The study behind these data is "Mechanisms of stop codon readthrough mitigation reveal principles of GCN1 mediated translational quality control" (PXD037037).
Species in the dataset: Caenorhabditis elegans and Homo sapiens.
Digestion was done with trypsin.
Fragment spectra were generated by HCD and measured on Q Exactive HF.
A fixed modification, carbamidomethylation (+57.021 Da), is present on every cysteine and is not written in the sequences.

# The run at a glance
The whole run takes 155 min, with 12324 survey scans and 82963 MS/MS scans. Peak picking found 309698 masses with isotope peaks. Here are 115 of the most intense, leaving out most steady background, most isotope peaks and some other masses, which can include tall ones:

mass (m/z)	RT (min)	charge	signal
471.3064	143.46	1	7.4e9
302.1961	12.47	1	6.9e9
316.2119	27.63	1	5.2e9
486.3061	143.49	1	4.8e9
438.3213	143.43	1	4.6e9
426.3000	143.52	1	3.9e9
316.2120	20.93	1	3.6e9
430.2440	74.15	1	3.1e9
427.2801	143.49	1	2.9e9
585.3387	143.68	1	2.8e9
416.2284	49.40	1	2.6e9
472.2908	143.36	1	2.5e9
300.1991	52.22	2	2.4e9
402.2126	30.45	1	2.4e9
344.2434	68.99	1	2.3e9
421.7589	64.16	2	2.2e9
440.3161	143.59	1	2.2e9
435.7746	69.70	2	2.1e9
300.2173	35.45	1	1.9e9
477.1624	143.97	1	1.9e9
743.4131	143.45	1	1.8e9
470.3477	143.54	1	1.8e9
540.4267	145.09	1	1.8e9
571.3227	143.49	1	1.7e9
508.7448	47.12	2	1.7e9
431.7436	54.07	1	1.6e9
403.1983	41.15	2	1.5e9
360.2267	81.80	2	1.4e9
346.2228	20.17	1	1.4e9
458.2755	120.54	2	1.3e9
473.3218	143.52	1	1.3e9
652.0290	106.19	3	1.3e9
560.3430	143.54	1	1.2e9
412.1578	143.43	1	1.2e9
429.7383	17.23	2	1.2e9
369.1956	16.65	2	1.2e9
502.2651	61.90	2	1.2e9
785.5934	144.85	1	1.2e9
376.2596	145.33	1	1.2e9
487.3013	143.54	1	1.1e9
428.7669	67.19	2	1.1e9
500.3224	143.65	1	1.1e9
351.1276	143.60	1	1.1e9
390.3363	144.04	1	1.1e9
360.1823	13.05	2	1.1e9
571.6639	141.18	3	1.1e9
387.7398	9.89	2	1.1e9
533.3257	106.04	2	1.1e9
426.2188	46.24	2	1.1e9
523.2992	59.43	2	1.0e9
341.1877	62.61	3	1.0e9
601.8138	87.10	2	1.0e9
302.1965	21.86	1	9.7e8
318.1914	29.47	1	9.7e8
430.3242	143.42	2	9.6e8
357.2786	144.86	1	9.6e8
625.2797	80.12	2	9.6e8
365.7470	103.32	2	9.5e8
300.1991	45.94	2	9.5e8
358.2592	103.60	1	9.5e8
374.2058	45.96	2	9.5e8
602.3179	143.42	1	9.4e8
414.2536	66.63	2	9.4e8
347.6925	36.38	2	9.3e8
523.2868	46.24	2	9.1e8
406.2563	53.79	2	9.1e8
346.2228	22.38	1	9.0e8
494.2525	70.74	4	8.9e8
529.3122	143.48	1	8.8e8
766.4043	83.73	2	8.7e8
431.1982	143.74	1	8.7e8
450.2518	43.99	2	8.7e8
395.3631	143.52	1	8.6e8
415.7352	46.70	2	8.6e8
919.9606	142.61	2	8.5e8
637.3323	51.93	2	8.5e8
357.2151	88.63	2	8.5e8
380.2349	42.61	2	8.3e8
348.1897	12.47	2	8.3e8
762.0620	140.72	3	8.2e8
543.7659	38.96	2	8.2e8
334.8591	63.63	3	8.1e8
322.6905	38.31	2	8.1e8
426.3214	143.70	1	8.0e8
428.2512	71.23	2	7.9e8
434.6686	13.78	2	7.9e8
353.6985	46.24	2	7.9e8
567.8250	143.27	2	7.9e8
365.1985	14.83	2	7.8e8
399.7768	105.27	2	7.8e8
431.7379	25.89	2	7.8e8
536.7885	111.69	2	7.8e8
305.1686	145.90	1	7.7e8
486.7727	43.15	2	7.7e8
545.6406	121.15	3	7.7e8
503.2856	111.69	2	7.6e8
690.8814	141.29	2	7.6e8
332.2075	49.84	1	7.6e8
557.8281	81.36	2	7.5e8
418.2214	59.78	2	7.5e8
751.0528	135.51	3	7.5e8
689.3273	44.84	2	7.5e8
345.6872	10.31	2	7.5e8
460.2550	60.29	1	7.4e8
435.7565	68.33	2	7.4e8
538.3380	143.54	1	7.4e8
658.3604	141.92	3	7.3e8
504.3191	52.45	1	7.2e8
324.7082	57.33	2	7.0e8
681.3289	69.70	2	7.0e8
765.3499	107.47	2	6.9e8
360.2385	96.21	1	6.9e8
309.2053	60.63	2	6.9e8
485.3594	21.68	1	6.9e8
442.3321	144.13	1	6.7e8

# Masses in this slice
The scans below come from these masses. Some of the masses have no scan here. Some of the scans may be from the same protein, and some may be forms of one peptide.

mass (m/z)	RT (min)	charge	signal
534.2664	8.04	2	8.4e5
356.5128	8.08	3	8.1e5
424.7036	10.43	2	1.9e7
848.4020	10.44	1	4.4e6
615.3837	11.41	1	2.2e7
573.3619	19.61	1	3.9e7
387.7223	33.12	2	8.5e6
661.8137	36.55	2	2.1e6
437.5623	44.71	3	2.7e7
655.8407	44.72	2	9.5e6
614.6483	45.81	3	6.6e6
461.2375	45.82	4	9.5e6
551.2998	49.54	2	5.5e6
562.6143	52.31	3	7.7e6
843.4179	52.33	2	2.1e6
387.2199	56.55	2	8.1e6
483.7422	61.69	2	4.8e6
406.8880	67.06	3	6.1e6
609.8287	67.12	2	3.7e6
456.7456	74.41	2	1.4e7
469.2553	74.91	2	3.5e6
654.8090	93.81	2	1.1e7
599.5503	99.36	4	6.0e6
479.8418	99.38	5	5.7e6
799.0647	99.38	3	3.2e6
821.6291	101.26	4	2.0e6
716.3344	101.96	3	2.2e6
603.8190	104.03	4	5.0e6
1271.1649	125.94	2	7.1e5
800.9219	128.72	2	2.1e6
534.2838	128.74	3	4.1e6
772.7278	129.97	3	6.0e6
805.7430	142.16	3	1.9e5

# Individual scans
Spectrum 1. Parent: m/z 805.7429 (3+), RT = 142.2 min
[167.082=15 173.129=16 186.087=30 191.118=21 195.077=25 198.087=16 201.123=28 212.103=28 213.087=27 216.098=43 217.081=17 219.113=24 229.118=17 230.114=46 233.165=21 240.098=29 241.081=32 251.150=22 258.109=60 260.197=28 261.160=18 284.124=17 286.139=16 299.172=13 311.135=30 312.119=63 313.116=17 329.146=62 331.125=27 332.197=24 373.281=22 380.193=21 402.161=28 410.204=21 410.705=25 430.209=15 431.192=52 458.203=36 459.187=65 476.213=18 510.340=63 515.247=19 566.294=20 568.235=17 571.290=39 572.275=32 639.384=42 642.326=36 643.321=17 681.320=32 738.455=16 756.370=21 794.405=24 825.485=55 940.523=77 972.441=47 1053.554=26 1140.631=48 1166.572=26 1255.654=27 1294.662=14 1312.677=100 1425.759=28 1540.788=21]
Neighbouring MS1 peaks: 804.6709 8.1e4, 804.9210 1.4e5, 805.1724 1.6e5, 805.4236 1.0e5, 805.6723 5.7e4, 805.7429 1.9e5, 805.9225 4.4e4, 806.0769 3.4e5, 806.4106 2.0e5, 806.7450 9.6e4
Putative peptide: QEAFLANTDLGDSLDSVEHLIK (99%)
Protein: Spectrin alpha chain (spc-1, G4S034)
Labelled peaks: 260.197: y(2), 373.281: y(3), 510.340: y(4), 639.384: y(5), 738.455: y(6), 825.485: y(7), 1140.631: y(10), 1255.654: y(11), 1312.677: y(12), 1425.759: y(13), 1540.788: y(14), 258.109: b(2), 329.146: b(3), 476.213: b(4), 1294.662: y(12)-H2O, 240.098: b(2)-H2O, 241.081: b(2)-NH3, 311.135: b(3)-H2O, 312.119: b(3)-NH3, 458.203: b(4)-H2O, 459.187: b(4)-NH3, 571.290: b(5)-H2O, 572.275: b(5)-NH3, 642.326: b(6)-H2O, 756.370: b(7)-H2O, 972.441: b(9)-H2O, 230.114: a(2), 173.129: int. SL-CO, 186.087: int. AN, 191.118: int. AF-CO, 198.087: int. NT-H2O, 201.123: int. SL, 216.098: int. NT, 217.081: int. TD, 219.113: int. AF, 229.118: int. DL, 233.165: int. FL-CO, 251.150: int. HL, 261.160: int. FL, 286.139: int. DLG, 299.172: int. LAN, 313.116: int. NTD-H2O, 331.125: int. NTD, 332.197: int. AFL, 380.193: int. EHL, 402.161: int. ANTD

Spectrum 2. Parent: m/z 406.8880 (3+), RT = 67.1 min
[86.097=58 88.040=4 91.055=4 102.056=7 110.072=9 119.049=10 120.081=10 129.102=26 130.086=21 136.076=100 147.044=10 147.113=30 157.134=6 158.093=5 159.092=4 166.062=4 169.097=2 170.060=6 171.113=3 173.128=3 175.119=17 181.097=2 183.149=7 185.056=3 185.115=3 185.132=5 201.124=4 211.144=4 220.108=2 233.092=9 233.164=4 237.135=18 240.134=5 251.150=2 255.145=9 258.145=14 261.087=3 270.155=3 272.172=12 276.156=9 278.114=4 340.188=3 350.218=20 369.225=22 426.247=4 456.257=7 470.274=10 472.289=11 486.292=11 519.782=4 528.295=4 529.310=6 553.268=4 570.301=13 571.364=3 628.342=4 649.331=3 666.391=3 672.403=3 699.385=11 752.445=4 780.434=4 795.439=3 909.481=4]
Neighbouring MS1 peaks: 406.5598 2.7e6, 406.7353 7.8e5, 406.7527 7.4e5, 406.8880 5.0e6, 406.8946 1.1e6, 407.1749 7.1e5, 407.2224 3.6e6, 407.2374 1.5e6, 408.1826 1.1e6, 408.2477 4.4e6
Putative peptide: YNALRDPLEK (98%)
Protein: Spectrin alpha chain (spc-1, G4S034)
Labelled peaks: 147.113: y(1), 276.156: y(2), 486.292: y(4), 528.295: y(9)++, 278.114: b(2), 129.102: y(1)-H2O, 130.086: y(1)-NH3, 258.145: y(2)-H2O, 519.782: y(9)-NH3++, 261.087: b(2)-NH3, 183.149: int. PL-CO, 211.144: int. PL, 340.188: int. PLE, 456.257: int. ALRD, 86.097: imm L/I, 88.040: imm D, 102.056: imm E, 136.076: imm Y

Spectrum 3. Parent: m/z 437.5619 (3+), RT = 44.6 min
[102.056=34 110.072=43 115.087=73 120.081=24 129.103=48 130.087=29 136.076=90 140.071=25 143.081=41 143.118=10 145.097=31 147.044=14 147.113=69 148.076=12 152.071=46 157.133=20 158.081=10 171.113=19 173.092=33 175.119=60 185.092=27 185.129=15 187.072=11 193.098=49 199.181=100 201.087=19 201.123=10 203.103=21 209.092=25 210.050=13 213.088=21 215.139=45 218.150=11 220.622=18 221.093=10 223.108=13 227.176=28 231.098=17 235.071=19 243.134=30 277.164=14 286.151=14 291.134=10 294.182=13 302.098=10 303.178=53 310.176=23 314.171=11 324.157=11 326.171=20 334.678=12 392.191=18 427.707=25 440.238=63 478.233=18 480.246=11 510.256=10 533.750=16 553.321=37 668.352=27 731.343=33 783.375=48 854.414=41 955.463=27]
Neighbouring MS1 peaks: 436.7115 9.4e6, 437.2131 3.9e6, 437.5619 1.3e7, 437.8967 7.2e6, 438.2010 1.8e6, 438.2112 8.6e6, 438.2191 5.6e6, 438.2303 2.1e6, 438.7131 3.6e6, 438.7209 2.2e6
Putative peptide: ILETADDIHQR (99%)
Protein: Spectrin alpha chain (spc-1, G4S034)
Labelled peaks: 175.119: y(1), 303.178: y(2), 440.238: y(3), 220.622: y(3)++, 553.321: y(4), 277.164: y(4)++, 668.352: y(5), 334.678: y(5)++, 783.375: y(6), 392.191: y(6)++, 854.414: y(7), 427.707: y(7)++, 955.463: y(8), 478.233: y(8)++, 227.176: b(2), 286.151: y(2)-NH3, 533.750: y(9)-H2O++, 199.181: a(2), 302.098: int. ADD, 102.056: imm E, 110.072: imm H

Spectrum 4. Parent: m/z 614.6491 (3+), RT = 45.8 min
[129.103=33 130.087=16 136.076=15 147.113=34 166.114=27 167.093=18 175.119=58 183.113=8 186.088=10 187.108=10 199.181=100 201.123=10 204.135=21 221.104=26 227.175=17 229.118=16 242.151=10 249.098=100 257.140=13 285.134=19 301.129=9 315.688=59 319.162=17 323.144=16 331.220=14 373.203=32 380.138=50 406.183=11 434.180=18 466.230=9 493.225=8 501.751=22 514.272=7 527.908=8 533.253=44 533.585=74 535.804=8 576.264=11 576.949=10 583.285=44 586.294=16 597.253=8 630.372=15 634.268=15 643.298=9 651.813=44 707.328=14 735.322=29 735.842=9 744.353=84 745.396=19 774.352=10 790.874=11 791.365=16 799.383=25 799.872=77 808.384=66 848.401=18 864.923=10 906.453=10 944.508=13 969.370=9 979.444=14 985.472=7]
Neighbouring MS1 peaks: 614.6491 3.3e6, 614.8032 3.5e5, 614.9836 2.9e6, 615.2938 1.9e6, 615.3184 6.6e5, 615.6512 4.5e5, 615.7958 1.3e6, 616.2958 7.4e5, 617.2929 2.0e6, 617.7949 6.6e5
Putative peptide: LIQGQHYAADDVAERR (99%)
Protein: Spectrin alpha chain (spc-1, G4S034)
Labelled peaks: 175.119: y(1), 331.220: y(2), 166.114: y(2)++, 630.372: y(5), 315.688: y(5)++, 745.396: y(6), 373.203: y(6)++, 466.230: y(8)++, 501.751: y(9)++, 583.285: y(10)++, 651.813: y(11)++, 744.353: y(13)++, 808.384: y(14)++, 864.923: y(15)++, 576.949: y(15)+++, 227.175: b(2), 514.272: y(4)-NH3, 985.472: y(9)-NH3, 643.298: y(11)-NH3++, 707.328: y(12)-NH3++, 735.842: y(13)-NH3++, 799.383: y(14)-H2O++, 799.872: y(14)-NH3++, 199.181: a(2), 186.088: int. QG, 242.151: int. IQ, 301.129: int. HY, 323.144: int. GQH, 136.076: imm Y

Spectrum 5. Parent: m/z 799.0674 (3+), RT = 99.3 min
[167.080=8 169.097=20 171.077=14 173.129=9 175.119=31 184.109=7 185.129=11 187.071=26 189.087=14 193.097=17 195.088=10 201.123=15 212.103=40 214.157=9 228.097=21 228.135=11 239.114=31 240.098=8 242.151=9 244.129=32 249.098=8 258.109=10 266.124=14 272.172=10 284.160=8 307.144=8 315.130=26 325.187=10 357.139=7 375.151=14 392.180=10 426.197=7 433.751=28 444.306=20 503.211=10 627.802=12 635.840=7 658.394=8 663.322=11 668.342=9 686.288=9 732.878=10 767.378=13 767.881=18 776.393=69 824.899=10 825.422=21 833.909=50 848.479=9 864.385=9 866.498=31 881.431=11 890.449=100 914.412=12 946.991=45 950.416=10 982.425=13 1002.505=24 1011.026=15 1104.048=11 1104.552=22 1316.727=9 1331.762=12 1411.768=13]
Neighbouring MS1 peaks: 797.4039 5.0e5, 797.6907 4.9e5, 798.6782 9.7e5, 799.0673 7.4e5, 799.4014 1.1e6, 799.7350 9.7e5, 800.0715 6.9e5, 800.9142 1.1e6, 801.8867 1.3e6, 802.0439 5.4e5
Putative peptide: STGEQIIDSGHFAADHIGDRLR (99%)
Protein: Spectrin alpha chain (spc-1, G4S034)
Labelled peaks: 175.119: y(1), 444.306: y(3), 866.498: y(7), 433.751: y(7)++, 635.840: y(11)++, 732.878: y(13)++, 776.393: y(14)++, 833.909: y(15)++, 890.449: y(16)++, 946.991: y(17)++, 1011.026: y(18)++, 1104.048: y(20)++, 189.087: b(2), 375.151: b(4), 503.211: b(5), 848.479: y(7)-H2O, 767.881: y(14)-NH3++, 824.899: y(15)-H2O++, 1002.505: y(18)-NH3++, 171.077: b(2)-H2O, 228.097: b(3)-H2O, 357.139: b(4)-H2O, 914.412: b(9)-NH3, 187.071: int. GE, 195.088: int. GH, 214.157: int. QI-CO, 240.098: int. EQ-H2O, 242.151: int. QI, 258.109: int. EQ, 315.130: int. GEQ, 1104.552: y(20)++ iso1

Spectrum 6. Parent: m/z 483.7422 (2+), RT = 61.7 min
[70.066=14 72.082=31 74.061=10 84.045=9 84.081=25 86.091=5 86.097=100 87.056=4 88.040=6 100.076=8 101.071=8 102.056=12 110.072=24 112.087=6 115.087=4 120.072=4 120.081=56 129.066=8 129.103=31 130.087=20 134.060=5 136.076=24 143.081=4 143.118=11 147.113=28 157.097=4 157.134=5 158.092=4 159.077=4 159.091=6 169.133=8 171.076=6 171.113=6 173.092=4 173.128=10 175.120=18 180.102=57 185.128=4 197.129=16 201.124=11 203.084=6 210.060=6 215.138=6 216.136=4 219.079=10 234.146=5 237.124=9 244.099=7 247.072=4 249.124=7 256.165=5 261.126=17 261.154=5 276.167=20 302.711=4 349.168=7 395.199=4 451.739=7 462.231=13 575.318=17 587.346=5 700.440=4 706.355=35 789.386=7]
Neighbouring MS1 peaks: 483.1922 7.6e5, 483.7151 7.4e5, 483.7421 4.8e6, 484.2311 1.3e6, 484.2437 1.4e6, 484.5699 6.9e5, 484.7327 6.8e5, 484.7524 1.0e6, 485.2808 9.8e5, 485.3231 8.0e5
Putative peptide: LM[+15.9949]MLGETR (99%)
Protein: Spectrin alpha chain (spc-1, G4S034)
Labelled peaks: 175.120: y(1), 276.167: y(2), 462.231: y(4), 575.318: y(5), 706.355: y(6), 261.126: b(2), 158.092: y(1)-NH3, 197.129: b(2)-CH4SO, 451.739: precursor-CH4SO++, 74.061: imm T, 84.045: imm E-H2O, 86.097: imm L/I, 102.056: imm E, 112.087: imm R-NH3

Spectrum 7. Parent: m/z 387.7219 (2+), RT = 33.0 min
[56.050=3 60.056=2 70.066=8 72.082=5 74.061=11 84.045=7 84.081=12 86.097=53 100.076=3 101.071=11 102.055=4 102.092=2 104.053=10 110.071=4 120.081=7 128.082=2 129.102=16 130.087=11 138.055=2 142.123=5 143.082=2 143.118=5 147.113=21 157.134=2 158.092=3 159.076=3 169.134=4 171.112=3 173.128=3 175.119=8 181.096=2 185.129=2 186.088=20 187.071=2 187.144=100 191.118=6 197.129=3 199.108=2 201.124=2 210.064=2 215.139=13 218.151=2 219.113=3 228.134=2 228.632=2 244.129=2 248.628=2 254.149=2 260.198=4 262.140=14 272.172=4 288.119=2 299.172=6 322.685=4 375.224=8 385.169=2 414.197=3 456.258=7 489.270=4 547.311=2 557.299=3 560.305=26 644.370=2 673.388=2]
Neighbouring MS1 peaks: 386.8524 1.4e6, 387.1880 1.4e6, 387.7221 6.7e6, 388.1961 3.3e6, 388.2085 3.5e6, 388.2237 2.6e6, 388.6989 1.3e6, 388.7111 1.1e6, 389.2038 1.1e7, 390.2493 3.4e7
Putative peptide: TIANLDK (98%)
Protein: Spectrin alpha chain (spc-1, G4S034)
Labelled peaks: 147.113: y(1), 262.140: y(2), 375.224: y(3), 489.270: y(4), 560.305: y(5), 673.388: y(6), 215.139: b(2), 129.102: y(1)-H2O, 130.087: y(1)-NH3, 244.129: y(2)-H2O, 197.129: b(2)-H2O, 74.061: a(1), 187.144: a(2), 157.134: int. IA-CO, 158.092: int. AN-CO, 185.129: int. IA, 186.088: int. AN, 228.134: int. NL, 299.172: int. IAN, 414.197: int. ANLD, 84.081: imm K-NH3, 86.097: imm L/I

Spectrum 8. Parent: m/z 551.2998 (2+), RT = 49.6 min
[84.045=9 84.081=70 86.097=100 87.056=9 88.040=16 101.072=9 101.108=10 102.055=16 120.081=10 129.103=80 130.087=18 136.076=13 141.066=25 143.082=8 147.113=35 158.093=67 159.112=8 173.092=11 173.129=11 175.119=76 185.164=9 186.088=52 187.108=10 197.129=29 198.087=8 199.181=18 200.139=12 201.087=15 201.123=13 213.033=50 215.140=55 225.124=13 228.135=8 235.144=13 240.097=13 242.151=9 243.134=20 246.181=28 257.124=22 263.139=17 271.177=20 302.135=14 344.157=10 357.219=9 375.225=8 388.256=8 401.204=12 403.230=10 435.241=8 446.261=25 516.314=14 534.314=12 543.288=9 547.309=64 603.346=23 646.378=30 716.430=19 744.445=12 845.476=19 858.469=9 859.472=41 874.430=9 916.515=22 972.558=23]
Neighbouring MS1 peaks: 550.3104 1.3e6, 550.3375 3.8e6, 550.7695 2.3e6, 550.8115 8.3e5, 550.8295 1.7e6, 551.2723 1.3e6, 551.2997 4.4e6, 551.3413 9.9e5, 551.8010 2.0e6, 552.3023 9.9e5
Putative peptide: NAAELSQQLK (99%)
Protein: EKC/KEOPS complex subunit TPRKB (CELE_W03F8.4, O44566)
Labelled peaks: 147.113: y(1), 388.256: y(3), 516.314: y(4), 603.346: y(5), 716.430: y(6), 845.476: y(7), 916.515: y(8), 186.088: b(2), 257.124: b(3), 129.103: y(1)-H2O, 130.087: y(1)-NH3, 240.097: b(3)-NH3, 87.056: a(1), 158.093: a(2), 344.157: int. SQQ, 401.204: int. AELS, 84.045: imm E-H2O, 84.081: imm K-NH3, 86.097: imm L/I, 101.072: imm Q, 101.108: imm K, 102.055: imm E

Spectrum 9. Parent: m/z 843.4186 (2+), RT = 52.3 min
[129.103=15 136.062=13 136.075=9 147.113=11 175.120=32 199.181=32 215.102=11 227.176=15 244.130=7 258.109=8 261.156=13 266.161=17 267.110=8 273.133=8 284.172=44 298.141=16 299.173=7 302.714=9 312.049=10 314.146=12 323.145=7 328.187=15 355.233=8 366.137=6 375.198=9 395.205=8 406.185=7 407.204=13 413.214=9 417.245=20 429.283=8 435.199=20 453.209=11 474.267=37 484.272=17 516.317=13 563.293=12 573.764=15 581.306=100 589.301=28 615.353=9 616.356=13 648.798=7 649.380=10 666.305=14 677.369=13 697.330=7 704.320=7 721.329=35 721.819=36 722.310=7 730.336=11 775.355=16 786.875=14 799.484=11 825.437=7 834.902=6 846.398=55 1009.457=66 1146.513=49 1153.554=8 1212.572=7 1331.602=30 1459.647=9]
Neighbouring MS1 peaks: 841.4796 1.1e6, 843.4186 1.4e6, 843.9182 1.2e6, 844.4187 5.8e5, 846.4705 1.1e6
Relative to scan 4, this peptide measures about 156.10 Da lighter. The peaks in common include scan 4's b(2) and y(1). Moved by the same mass, divided by the ion's charge: that scan's y(5) to 474.267 (y(4) here), y(6) to 589.301 (y(5) here), y(11)++ to 573.764 (y(10)++ here), y(13)++ to 666.305 (y(12)++ here), y(14)++ to 730.336 (y(13)++ here).
Putative peptide: LIQGQHYAADDVAER (99%)
Protein: Spectrin alpha chain (spc-1, G4S034)
Labelled peaks: 175.120: y(1), 375.198: y(3), 474.267: y(4), 589.301: y(5), 704.320: y(6), 775.355: y(7), 846.398: y(8), 1009.457: y(9), 1146.513: y(10), 573.764: y(10)++, 1331.602: y(12), 666.305: y(12)++, 1459.647: y(13), 730.336: y(13)++, 786.875: y(14)++, 227.176: b(2), 355.233: b(3), 677.369: b(6), 1212.572: b(11), 721.329: y(13)-H2O++, 721.819: y(13)-NH3++, 199.181: a(2), 649.380: a(6), 834.902: precursor-NH3++, 215.102: int. DV, 258.109: int. AAD, 299.173: int. IQG, 314.146: int. QGQ, 323.145: int. GQH, 136.075: imm Y

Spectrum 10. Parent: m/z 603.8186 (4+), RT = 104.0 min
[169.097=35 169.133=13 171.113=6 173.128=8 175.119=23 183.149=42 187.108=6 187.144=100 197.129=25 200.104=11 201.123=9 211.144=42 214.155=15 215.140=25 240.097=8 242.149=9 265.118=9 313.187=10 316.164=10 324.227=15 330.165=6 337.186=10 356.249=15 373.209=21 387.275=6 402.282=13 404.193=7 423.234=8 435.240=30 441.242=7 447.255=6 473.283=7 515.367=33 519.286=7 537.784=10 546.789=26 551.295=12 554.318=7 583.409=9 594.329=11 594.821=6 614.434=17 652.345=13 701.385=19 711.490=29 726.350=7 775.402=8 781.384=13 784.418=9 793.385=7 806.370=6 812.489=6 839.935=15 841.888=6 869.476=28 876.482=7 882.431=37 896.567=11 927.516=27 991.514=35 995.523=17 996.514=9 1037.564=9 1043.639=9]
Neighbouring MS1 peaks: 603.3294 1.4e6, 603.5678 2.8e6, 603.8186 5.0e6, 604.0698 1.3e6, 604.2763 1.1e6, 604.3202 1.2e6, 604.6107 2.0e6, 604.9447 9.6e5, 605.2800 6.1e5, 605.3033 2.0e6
Putative peptide: QLAQQFQEEEHFNAPVIVRK via the M+1 peak (99%)
Protein: Spectrin alpha chain (spc-1, G4S034)
Labelled peaks: 402.282: y(3), 515.367: y(4), 614.434: y(5), 711.490: y(6), 356.249: y(6)++, 896.567: y(8), 1043.639: y(9), 784.418: y(13)++, 242.149: b(2), 313.187: b(3), 441.242: b(4), 775.402: y(13)-H2O++, 839.935: y(14)-NH3++, 423.234: b(4)-H2O, 551.295: b(5)-H2O, 806.370: b(13)-H2O++, 841.888: b(14)-H2O++, 214.155: a(2), 404.193: int. QQF

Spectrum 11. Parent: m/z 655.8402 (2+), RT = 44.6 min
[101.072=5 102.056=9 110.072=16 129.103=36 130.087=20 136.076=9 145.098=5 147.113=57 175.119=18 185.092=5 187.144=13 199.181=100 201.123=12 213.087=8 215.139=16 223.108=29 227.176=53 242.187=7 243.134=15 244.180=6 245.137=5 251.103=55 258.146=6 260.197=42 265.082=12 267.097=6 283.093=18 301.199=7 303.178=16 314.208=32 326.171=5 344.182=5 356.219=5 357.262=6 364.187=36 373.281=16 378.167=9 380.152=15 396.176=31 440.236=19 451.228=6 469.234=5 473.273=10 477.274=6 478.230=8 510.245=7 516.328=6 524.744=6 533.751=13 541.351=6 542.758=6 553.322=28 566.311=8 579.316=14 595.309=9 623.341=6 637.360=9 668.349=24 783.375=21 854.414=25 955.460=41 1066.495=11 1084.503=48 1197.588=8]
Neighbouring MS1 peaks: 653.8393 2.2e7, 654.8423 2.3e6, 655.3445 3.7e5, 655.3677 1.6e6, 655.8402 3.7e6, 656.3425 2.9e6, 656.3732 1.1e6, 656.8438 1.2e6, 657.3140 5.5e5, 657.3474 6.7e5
The same neutral mass as scan 3, in a different charge state and at about the same time. Shared peaks include scan 3's y(2), y(3), y(4), y(5), y(6), y(7), y(8) and y(8)++.
Putative peptide: ILETADDIHQR (99%)
Protein: Spectrin alpha chain (spc-1, G4S034)
Labelled peaks: 175.119: y(1), 303.178: y(2), 440.236: y(3), 553.322: y(4), 668.349: y(5), 783.375: y(6), 854.414: y(7), 955.460: y(8), 478.230: y(8)++, 1084.503: y(9), 542.758: y(9)++, 1197.588: y(10), 227.176: b(2), 356.219: b(3), 1066.495: y(9)-H2O, 533.751: y(9)-H2O++, 199.181: a(2), 215.139: int. LE-CO, 243.134: int. LE, 326.171: int. LET-H2O, 344.182: int. LET, 101.072: imm Q, 102.056: imm E, 110.072: imm H

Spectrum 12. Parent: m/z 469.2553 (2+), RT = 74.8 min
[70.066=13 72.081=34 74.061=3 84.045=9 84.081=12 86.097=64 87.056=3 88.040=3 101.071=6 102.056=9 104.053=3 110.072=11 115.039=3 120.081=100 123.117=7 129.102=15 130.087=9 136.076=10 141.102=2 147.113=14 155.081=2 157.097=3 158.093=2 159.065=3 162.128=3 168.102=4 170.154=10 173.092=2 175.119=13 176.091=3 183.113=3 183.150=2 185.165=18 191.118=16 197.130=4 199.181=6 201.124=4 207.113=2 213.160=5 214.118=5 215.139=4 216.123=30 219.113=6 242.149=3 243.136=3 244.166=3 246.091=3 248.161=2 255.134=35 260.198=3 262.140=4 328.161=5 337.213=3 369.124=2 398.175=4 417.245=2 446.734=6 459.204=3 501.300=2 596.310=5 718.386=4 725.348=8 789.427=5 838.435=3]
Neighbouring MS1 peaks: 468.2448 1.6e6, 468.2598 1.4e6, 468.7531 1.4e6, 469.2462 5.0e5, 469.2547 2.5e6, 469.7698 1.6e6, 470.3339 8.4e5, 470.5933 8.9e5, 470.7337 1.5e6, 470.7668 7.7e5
Putative peptide: FANVNMIK via the M+1 peak (35%) or anything else (65%)
Protein: EKC/KEOPS complex subunit TPRKB (CELE_W03F8.4, O44566), if the peptide is right
Labelled peaks: 147.113: y(1), 260.198: y(2), 718.386: y(6), 789.427: y(7), 219.113: b(2), 129.102: y(1)-H2O, 130.087: y(1)-NH3, 191.118: a(2), 214.118: int. NV, 246.091: int. NM, 328.161: int. NVN, 459.204: int. NVNM, 72.081: imm V, 84.081: imm K-NH3, 86.097: imm L/I, 87.056: imm N, 104.053: imm M, 120.081: imm F

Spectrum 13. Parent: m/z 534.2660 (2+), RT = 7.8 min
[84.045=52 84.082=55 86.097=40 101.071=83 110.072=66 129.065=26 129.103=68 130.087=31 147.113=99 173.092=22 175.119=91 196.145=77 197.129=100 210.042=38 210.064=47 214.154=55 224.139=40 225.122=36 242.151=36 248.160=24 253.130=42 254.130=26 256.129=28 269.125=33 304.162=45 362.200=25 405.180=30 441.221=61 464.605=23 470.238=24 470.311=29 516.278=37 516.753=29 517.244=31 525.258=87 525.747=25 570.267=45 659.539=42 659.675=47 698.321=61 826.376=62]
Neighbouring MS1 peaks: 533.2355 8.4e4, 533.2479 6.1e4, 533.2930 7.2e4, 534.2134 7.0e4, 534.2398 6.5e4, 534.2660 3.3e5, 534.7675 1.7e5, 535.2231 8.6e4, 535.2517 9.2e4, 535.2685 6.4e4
Putative peptide: QLQQEHER (99%)
Protein: Uncharacterized protein (CELE_ZK154.4, Q94313)
Labelled peaks: 175.119: y(1), 304.162: y(2), 441.221: y(3), 570.267: y(4), 698.321: y(5), 826.376: y(6), 470.238: y(7)++, 242.151: b(2), 405.180: y(6)-NH3++, 224.139: b(2)-H2O, 225.122: b(2)-NH3, 101.071: a(1), 214.154: a(2), 525.258: precursor-H2O++, 525.747: precursor-NH3++, 84.045: imm E-H2O, 86.097: imm L/I, 110.072: imm H

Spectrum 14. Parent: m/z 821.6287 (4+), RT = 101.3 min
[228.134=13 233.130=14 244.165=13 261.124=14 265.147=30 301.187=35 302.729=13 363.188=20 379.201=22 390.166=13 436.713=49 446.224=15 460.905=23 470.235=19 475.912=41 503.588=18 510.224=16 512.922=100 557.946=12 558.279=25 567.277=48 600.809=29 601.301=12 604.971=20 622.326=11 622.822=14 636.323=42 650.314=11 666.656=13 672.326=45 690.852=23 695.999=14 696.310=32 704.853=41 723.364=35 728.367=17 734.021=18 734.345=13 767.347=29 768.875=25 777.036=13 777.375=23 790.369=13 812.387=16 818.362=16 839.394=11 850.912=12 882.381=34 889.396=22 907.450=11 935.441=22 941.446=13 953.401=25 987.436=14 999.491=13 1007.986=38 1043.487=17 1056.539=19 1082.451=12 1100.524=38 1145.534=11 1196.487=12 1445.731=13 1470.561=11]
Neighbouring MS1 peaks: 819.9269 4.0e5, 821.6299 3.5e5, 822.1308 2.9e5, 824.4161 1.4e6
Putative peptide: RRTDLDDSLQAHQYLSDANEADAWM[+15.9949]SEK via the M+2 peak (95%)
Protein: Spectrin alpha chain (spc-1, G4S034)
Labelled peaks: 363.188: y(3), 510.224: y(4), 696.310: y(5), 767.347: y(6), 882.381: y(7), 953.401: y(8), 1082.451: y(9), 1196.487: y(10), 265.147: b(4)++, 379.201: b(6)++, 436.713: b(7)++, 600.809: b(10)++, 636.323: b(11)++, 704.853: b(12)++, 470.235: b(12)+++, 768.875: b(13)++, 512.922: b(13)+++, 567.277: b(14)+++, 604.971: b(15)+++, 1007.986: b(17)++, 672.326: b(17)+++, 1043.487: b(18)++, 695.999: b(18)+++, 1100.524: b(19)++, 734.021: b(19)+++, 777.036: b(20)+++, 446.224: y(4)-CH4SO, 941.446: b(8)-H2O, 777.375: b(20)+++ iso1

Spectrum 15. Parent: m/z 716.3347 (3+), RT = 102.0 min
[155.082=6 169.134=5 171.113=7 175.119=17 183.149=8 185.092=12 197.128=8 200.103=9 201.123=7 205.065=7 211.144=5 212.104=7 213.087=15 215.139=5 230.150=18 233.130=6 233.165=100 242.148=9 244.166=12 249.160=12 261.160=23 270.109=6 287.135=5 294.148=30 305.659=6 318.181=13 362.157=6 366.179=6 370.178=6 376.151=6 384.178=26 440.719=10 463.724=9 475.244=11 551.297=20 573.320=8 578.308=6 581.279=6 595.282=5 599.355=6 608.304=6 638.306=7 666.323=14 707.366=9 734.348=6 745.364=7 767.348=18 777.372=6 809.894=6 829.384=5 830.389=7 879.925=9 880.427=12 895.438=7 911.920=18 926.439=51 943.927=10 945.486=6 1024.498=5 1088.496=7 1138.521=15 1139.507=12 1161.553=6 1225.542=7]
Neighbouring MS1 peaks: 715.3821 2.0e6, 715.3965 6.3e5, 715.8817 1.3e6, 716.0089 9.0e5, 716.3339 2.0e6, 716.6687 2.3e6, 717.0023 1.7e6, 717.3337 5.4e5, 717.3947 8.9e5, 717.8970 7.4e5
Putative peptide: HSHLYELQ[+0.9840]PDPYDFTQR (85%) or HSHLYELQPDPYDFTQR via the M+1 peak (5%)
Protein: EKC/KEOPS complex subunit TPRKB (CELE_W03F8.4, O44566)
Labelled peaks for the leading candidate: 175.119: y(1), 551.297: y(4), 666.323: y(5), 829.384: y(6), 926.439: y(7), 463.724: y(7)++, 1138.521: y(9), 362.157: b(3), 475.244: b(4), 638.306: b(5), 767.348: b(6), 384.178: b(6)++, 880.427: b(7), 440.719: b(7)++, 376.151: int. DPY

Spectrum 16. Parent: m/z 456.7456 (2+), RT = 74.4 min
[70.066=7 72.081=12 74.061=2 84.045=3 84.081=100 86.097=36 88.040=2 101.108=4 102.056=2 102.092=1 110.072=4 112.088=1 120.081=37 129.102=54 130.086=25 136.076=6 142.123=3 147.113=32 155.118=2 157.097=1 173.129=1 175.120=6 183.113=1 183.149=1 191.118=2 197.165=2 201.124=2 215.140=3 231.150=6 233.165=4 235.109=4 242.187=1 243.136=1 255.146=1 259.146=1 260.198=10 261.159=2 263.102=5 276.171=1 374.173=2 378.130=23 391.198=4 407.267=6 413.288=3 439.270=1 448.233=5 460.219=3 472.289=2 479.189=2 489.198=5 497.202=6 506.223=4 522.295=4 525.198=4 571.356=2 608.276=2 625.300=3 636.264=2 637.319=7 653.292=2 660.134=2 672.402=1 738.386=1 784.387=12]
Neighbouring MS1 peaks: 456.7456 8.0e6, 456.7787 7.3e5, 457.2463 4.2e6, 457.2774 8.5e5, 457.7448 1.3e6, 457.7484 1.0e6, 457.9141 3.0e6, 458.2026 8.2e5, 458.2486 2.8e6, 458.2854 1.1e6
Putative peptide: KFDDFLK (99%)
Protein: Spectrin alpha chain (spc-1, G4S034)
Labelled peaks: 147.113: y(1), 260.198: y(2), 407.267: y(3), 522.295: y(4), 637.319: y(5), 784.387: y(6), 276.171: b(2), 391.198: b(3), 506.223: b(4), 653.292: b(5), 129.102: y(1)-H2O, 130.086: y(1)-NH3, 242.187: y(2)-H2O, 259.146: b(2)-NH3, 374.173: b(3)-NH3, 489.198: b(4)-NH3, 636.264: b(5)-NH3, 101.108: a(1), 625.300: a(5), 448.233: precursor-NH3++, 378.130: int. FDD, 525.198: int. FDDF, 84.081: imm K-NH3, 86.097: imm L/I, 88.040: imm D, 120.081: imm F

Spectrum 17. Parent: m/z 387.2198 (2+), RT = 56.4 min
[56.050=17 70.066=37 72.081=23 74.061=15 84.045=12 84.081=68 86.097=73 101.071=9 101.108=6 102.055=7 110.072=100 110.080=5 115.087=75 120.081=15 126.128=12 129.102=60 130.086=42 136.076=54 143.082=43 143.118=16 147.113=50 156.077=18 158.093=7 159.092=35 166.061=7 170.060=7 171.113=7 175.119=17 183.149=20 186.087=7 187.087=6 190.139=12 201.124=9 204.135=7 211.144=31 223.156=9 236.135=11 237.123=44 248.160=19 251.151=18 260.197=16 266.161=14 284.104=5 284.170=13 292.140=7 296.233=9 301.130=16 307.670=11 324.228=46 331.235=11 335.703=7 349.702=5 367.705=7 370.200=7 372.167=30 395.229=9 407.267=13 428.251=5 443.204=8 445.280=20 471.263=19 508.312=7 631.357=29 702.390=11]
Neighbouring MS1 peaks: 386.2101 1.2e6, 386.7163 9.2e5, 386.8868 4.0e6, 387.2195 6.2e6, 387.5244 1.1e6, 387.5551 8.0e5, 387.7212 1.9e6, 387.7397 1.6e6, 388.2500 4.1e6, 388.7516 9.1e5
Putative peptide: AAWNALK (99%)
Protein: Spectrin alpha chain (spc-1, G4S034)
Labelled peaks: 147.113: y(1), 260.197: y(2), 331.235: y(3), 445.280: y(4), 631.357: y(5), 702.390: y(6), 143.082: b(2), 443.204: b(4), 129.102: y(1)-H2O, 130.086: y(1)-NH3, 428.251: y(4)-NH3, 307.670: y(5)-NH3++, 115.087: a(2), 372.167: int. AWN, 84.081: imm K-NH3, 86.097: imm L/I, 101.108: imm K, 159.092: imm W

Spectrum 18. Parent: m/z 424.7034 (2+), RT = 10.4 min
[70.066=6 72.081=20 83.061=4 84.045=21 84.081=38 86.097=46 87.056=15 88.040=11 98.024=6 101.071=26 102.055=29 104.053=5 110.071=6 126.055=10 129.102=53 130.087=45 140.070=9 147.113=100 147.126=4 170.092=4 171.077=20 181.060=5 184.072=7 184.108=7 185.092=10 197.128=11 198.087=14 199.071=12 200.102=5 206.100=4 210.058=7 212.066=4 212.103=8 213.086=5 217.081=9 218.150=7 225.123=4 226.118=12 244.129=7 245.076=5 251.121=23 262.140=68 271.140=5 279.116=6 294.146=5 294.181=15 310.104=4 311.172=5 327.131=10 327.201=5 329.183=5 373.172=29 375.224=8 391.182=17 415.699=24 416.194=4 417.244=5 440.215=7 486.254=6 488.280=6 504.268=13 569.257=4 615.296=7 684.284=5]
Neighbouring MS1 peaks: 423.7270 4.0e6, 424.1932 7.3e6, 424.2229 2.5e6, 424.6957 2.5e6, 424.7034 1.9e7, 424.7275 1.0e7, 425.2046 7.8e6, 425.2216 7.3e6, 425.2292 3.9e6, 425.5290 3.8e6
Putative peptide: QSEIEDK (98%)
Protein: Spectrin alpha chain (spc-1, G4S034)
Labelled peaks: 147.113: y(1), 262.140: y(2), 391.182: y(3), 504.268: y(4), 129.102: y(1)-H2O, 130.087: y(1)-NH3, 244.129: y(2)-H2O, 373.172: y(3)-H2O, 486.254: y(4)-H2O, 615.296: y(5)-H2O, 198.087: b(2)-H2O, 199.071: b(2)-NH3, 327.131: b(3)-H2O, 440.215: b(4)-H2O, 569.257: b(5)-H2O, 684.284: b(6)-H2O, 101.071: a(1), 415.699: precursor-H2O++, 416.194: precursor-NH3++, 217.081: int. SE, 245.076: int. ED, 84.045: imm E-H2O, 84.081: imm K-NH3, 86.097: imm L/I, 88.040: imm D, 102.055: imm E

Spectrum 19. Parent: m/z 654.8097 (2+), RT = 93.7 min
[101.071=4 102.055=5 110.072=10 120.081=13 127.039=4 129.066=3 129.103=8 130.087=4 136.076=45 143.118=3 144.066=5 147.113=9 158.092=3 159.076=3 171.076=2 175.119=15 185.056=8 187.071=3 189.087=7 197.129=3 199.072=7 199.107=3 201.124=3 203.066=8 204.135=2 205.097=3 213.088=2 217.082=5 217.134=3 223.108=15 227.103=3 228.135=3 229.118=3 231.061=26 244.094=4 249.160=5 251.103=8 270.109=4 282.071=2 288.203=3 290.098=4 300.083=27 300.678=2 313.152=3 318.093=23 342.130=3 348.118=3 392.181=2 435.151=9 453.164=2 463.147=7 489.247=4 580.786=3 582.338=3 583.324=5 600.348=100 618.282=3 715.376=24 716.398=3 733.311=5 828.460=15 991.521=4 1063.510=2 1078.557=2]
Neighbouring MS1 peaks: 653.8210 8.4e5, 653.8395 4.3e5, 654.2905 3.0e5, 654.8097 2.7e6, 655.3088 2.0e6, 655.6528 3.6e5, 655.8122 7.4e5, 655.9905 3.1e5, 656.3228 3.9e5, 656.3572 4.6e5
Putative peptide: DDSYLDPTNIR (99%)
Protein: Spectrin alpha chain (spc-1, G4S034)
Labelled peaks: 175.119: y(1), 288.203: y(2), 600.348: y(5), 300.678: y(5)++, 715.376: y(6), 828.460: y(7), 991.521: y(8), 1078.557: y(9), 231.061: b(2), 318.093: b(3), 158.092: y(1)-NH3, 582.338: y(5)-H2O, 583.324: y(5)-NH3, 300.083: b(3)-H2O, 463.147: b(4)-H2O, 203.066: a(2), 290.098: a(3), 199.107: int. PT, 201.124: int. LD-CO, 213.088: int. DP, 223.108: int. SY-CO, 228.135: int. NI, 229.118: int. LD, 251.103: int. SY, 313.152: int. PTN, 392.181: int. YLD, 136.076: imm Y

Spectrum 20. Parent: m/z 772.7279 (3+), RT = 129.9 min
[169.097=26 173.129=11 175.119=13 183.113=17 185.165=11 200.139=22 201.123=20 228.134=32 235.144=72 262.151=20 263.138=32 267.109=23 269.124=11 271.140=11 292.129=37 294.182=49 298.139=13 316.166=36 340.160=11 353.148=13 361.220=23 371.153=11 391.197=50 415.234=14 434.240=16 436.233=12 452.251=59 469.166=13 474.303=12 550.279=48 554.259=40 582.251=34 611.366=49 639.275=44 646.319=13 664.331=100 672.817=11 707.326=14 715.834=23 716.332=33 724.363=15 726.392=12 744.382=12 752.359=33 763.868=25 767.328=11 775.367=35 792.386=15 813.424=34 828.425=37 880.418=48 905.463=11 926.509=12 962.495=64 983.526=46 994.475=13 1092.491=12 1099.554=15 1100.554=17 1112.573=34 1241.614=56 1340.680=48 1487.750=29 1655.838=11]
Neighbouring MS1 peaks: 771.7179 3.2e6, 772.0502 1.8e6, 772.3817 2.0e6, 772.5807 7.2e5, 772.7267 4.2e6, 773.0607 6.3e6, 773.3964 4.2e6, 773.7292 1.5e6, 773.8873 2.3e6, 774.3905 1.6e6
Putative peptide: VYQVGNPAFVEEGLSDHIVSR (99%)
Protein: EKC/KEOPS complex subunit TPRKB (CELE_W03F8.4, O44566)
Labelled peaks: 175.119: y(1), 262.151: y(2), 361.220: y(3), 474.303: y(4), 611.366: y(5), 726.392: y(6), 813.424: y(7), 926.509: y(8), 983.526: y(9), 1112.573: y(10), 1241.614: y(11), 1340.680: y(12), 1487.750: y(13), 744.382: y(13)++, 1655.838: y(15), 828.425: y(15)++, 263.138: b(2), 391.197: b(3), 235.144: a(2), 269.124: int. GNP, 271.140: int. VGN, 316.166: int. PAF, 340.160: int. GNPA, 415.234: int. PAFV

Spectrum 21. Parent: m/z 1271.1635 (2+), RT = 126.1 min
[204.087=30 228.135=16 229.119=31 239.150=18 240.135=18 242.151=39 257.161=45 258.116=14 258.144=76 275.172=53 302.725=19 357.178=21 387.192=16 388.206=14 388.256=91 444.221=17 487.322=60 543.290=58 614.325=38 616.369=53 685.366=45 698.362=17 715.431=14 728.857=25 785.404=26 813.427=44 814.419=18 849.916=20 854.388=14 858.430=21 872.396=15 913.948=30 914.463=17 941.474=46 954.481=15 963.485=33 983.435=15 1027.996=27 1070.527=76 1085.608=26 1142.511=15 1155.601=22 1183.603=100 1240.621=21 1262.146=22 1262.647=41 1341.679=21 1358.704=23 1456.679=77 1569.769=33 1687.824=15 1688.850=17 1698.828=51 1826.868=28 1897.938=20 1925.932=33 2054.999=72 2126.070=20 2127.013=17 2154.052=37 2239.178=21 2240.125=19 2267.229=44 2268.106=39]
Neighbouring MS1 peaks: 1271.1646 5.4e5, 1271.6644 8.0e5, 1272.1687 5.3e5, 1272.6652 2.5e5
Putative peptide: SREAVAAQQEIGTDLEQVEVLQK (99%)
Protein: Spectrin alpha chain (spc-1, G4S034)
Labelled peaks: 275.172: y(2), 388.256: y(3), 487.322: y(4), 616.369: y(5), 715.431: y(6), 1085.608: y(9), 1358.704: y(12), 444.221: b(4), 543.290: b(5), 614.325: b(6), 685.366: b(7), 813.427: b(8), 941.474: b(9), 1070.527: b(10), 1183.603: b(11), 1240.621: b(12), 1341.679: b(13), 1456.679: b(14), 728.857: b(14)++, 1569.769: b(15), 785.404: b(15)++, 1698.828: b(16), 849.916: b(16)++, 1826.868: b(17), 913.948: b(17)++, 1925.932: b(18), 963.485: b(18)++, 2054.999: b(19), 1027.996: b(19)++, 2154.052: b(20), 257.161: y(2)-H2O, 258.144: y(2)-NH3, 954.481: b(18)-H2O++, 2126.070: a(20), 1262.146: precursor-H2O++, 1262.647: precursor-NH3++, 228.135: int. QV, 229.119: int. DL, 242.151: int. LQ, 357.178: int. EQV

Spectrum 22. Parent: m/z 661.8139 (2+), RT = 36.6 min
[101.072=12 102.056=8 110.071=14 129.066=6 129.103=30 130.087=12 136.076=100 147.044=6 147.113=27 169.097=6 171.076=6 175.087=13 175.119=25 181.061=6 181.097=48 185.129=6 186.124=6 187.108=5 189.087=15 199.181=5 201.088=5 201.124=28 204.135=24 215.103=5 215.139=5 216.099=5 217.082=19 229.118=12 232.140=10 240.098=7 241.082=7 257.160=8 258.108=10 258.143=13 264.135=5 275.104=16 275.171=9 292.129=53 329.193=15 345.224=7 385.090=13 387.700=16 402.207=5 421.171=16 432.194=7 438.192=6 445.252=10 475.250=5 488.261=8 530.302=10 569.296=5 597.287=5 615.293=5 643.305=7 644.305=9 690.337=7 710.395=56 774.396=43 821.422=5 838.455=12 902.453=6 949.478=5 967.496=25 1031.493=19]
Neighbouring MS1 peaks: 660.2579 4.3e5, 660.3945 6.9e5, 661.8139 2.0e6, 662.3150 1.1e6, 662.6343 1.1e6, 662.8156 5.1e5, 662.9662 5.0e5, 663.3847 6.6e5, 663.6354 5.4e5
Putative peptide: YQEQPM[+15.9949]GQLGR (99%)
Protein: Spectrin alpha chain (spc-1, G4S034)
Labelled peaks: 175.119: y(1), 232.140: y(2), 345.224: y(3), 530.302: y(5), 774.396: y(7), 387.700: y(7)++, 902.453: y(8), 1031.493: y(9), 292.129: b(2), 421.171: b(3), 710.395: y(7)-CH4SO, 838.455: y(8)-CH4SO, 967.496: y(9)-CH4SO, 275.104: b(2)-NH3, 264.135: a(2), 101.072: imm Q, 102.056: imm E, 136.076: imm Y

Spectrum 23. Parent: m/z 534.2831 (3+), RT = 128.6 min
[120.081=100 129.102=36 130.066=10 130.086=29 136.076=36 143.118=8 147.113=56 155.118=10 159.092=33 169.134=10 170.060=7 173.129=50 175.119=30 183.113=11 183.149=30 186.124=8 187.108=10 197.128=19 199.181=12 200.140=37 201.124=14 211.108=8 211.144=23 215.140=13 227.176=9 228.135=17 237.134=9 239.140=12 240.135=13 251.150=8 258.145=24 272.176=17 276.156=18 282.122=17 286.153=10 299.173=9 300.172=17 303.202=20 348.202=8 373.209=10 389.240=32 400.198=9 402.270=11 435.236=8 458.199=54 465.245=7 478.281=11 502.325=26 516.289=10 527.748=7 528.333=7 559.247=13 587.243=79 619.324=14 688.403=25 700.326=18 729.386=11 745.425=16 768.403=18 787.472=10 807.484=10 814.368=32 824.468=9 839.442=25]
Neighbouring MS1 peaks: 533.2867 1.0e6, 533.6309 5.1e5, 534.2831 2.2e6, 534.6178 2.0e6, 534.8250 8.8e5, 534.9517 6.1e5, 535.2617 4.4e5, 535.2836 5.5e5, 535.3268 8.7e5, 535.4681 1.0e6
Putative peptide: RDADELNVWILEK (99%)
Protein: Spectrin alpha chain (spc-1, G4S034)
Labelled peaks: 147.113: y(1), 276.156: y(2), 389.240: y(3), 502.325: y(4), 688.403: y(5), 787.472: y(6), 458.199: b(4), 587.243: b(5), 700.326: b(6), 814.368: b(7), 129.102: y(1)-H2O, 130.086: y(1)-NH3, 258.145: y(2)-H2O, 130.066: y(2)-NH3++, 559.247: a(5), 400.198: int. NVW, 159.092: imm W

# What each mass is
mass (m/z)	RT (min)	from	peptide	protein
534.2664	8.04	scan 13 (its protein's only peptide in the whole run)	QLQQEHER	Uncharacterized protein (Q94313) (rests on one peptide)
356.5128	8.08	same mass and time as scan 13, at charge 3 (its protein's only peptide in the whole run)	QLQQEHER	Uncharacterized protein (Q94313) (rests on one peptide)
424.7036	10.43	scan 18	QSEIEDK	spc-1
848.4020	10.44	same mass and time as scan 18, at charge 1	QSEIEDK	spc-1
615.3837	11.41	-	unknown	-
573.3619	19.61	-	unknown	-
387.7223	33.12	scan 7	TIANLDK	spc-1
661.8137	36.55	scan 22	YQEQPM[+15.9949]GQLGR	spc-1
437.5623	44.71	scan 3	ILETADDIHQR	spc-1
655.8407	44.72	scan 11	ILETADDIHQR	spc-1
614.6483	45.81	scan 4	LIQGQHYAADDVAERR	spc-1
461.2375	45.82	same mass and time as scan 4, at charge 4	LIQGQHYAADDVAERR	spc-1
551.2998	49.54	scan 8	NAAELSQQLK	EKC/KEOPS complex subunit TPRKB (O44566)
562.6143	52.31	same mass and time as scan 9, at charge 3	LIQGQHYAADDVAER	spc-1
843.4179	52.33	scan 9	LIQGQHYAADDVAER	spc-1
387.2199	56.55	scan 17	AAWNALK	spc-1
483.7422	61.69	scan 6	LM[+15.9949]MLGETR	spc-1
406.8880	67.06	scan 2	YNALRDPLEK	spc-1
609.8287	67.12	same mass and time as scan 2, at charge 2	YNALRDPLEK	spc-1
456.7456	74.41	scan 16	KFDDFLK	spc-1
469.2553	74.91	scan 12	FANVNMIK via the M+1 peak (only a guess)	EKC/KEOPS complex subunit TPRKB (O44566), if the peptide is right
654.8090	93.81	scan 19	DDSYLDPTNIR	spc-1
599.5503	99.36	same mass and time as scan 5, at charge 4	STGEQIIDSGHFAADHIGDRLR	spc-1
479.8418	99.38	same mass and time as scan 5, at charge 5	STGEQIIDSGHFAADHIGDRLR	spc-1
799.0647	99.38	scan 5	STGEQIIDSGHFAADHIGDRLR	spc-1
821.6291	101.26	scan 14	RRTDLDDSLQAHQYLSDANEADAWM[+15.9949]SEK via the M+2 peak	spc-1
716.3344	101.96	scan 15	HSHLYELQ[+0.9840]PDPYDFTQR	EKC/KEOPS complex subunit TPRKB (O44566)
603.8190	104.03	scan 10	QLAQQFQEEEHFNAPVIVRK via the M+1 peak	spc-1
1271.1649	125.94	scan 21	SREAVAAQQEIGTDLEQVEVLQK	spc-1
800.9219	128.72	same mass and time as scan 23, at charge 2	RDADELNVWILEK	spc-1
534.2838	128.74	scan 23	RDADELNVWILEK	spc-1
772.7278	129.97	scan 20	VYQVGNPAFVEEGLSDHIVSR	EKC/KEOPS complex subunit TPRKB (O44566)
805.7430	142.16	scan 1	QEAFLANTDLGDSLDSVEHLIK	spc-1

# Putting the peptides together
- Scans 1, 2, 3, 4, 5, 6, 7, 9, 10, 11, 14, 16, 17, 18, 19, 21, 22 and 23: 17 peptides of Spectrin alpha chain (spc-1, G4S034). These scans cover residues 25-35, 68-80, 115-121, 207-213, 358-364, 503-524, 550-565, 615-625, 650-671, 756-775, 783-792, 899-926, 975-985, 1060-1066, 1070-1077 and 1103-1125 of its 2427 residues.
- Scans 8, 15 and 20: 3 peptides of EKC/KEOPS complex subunit TPRKB (CELE_W03F8.4, O44566). These scans cover residues 3-19, 32-41 and 155-175 of its 183 residues. Scan 12 may belong here too.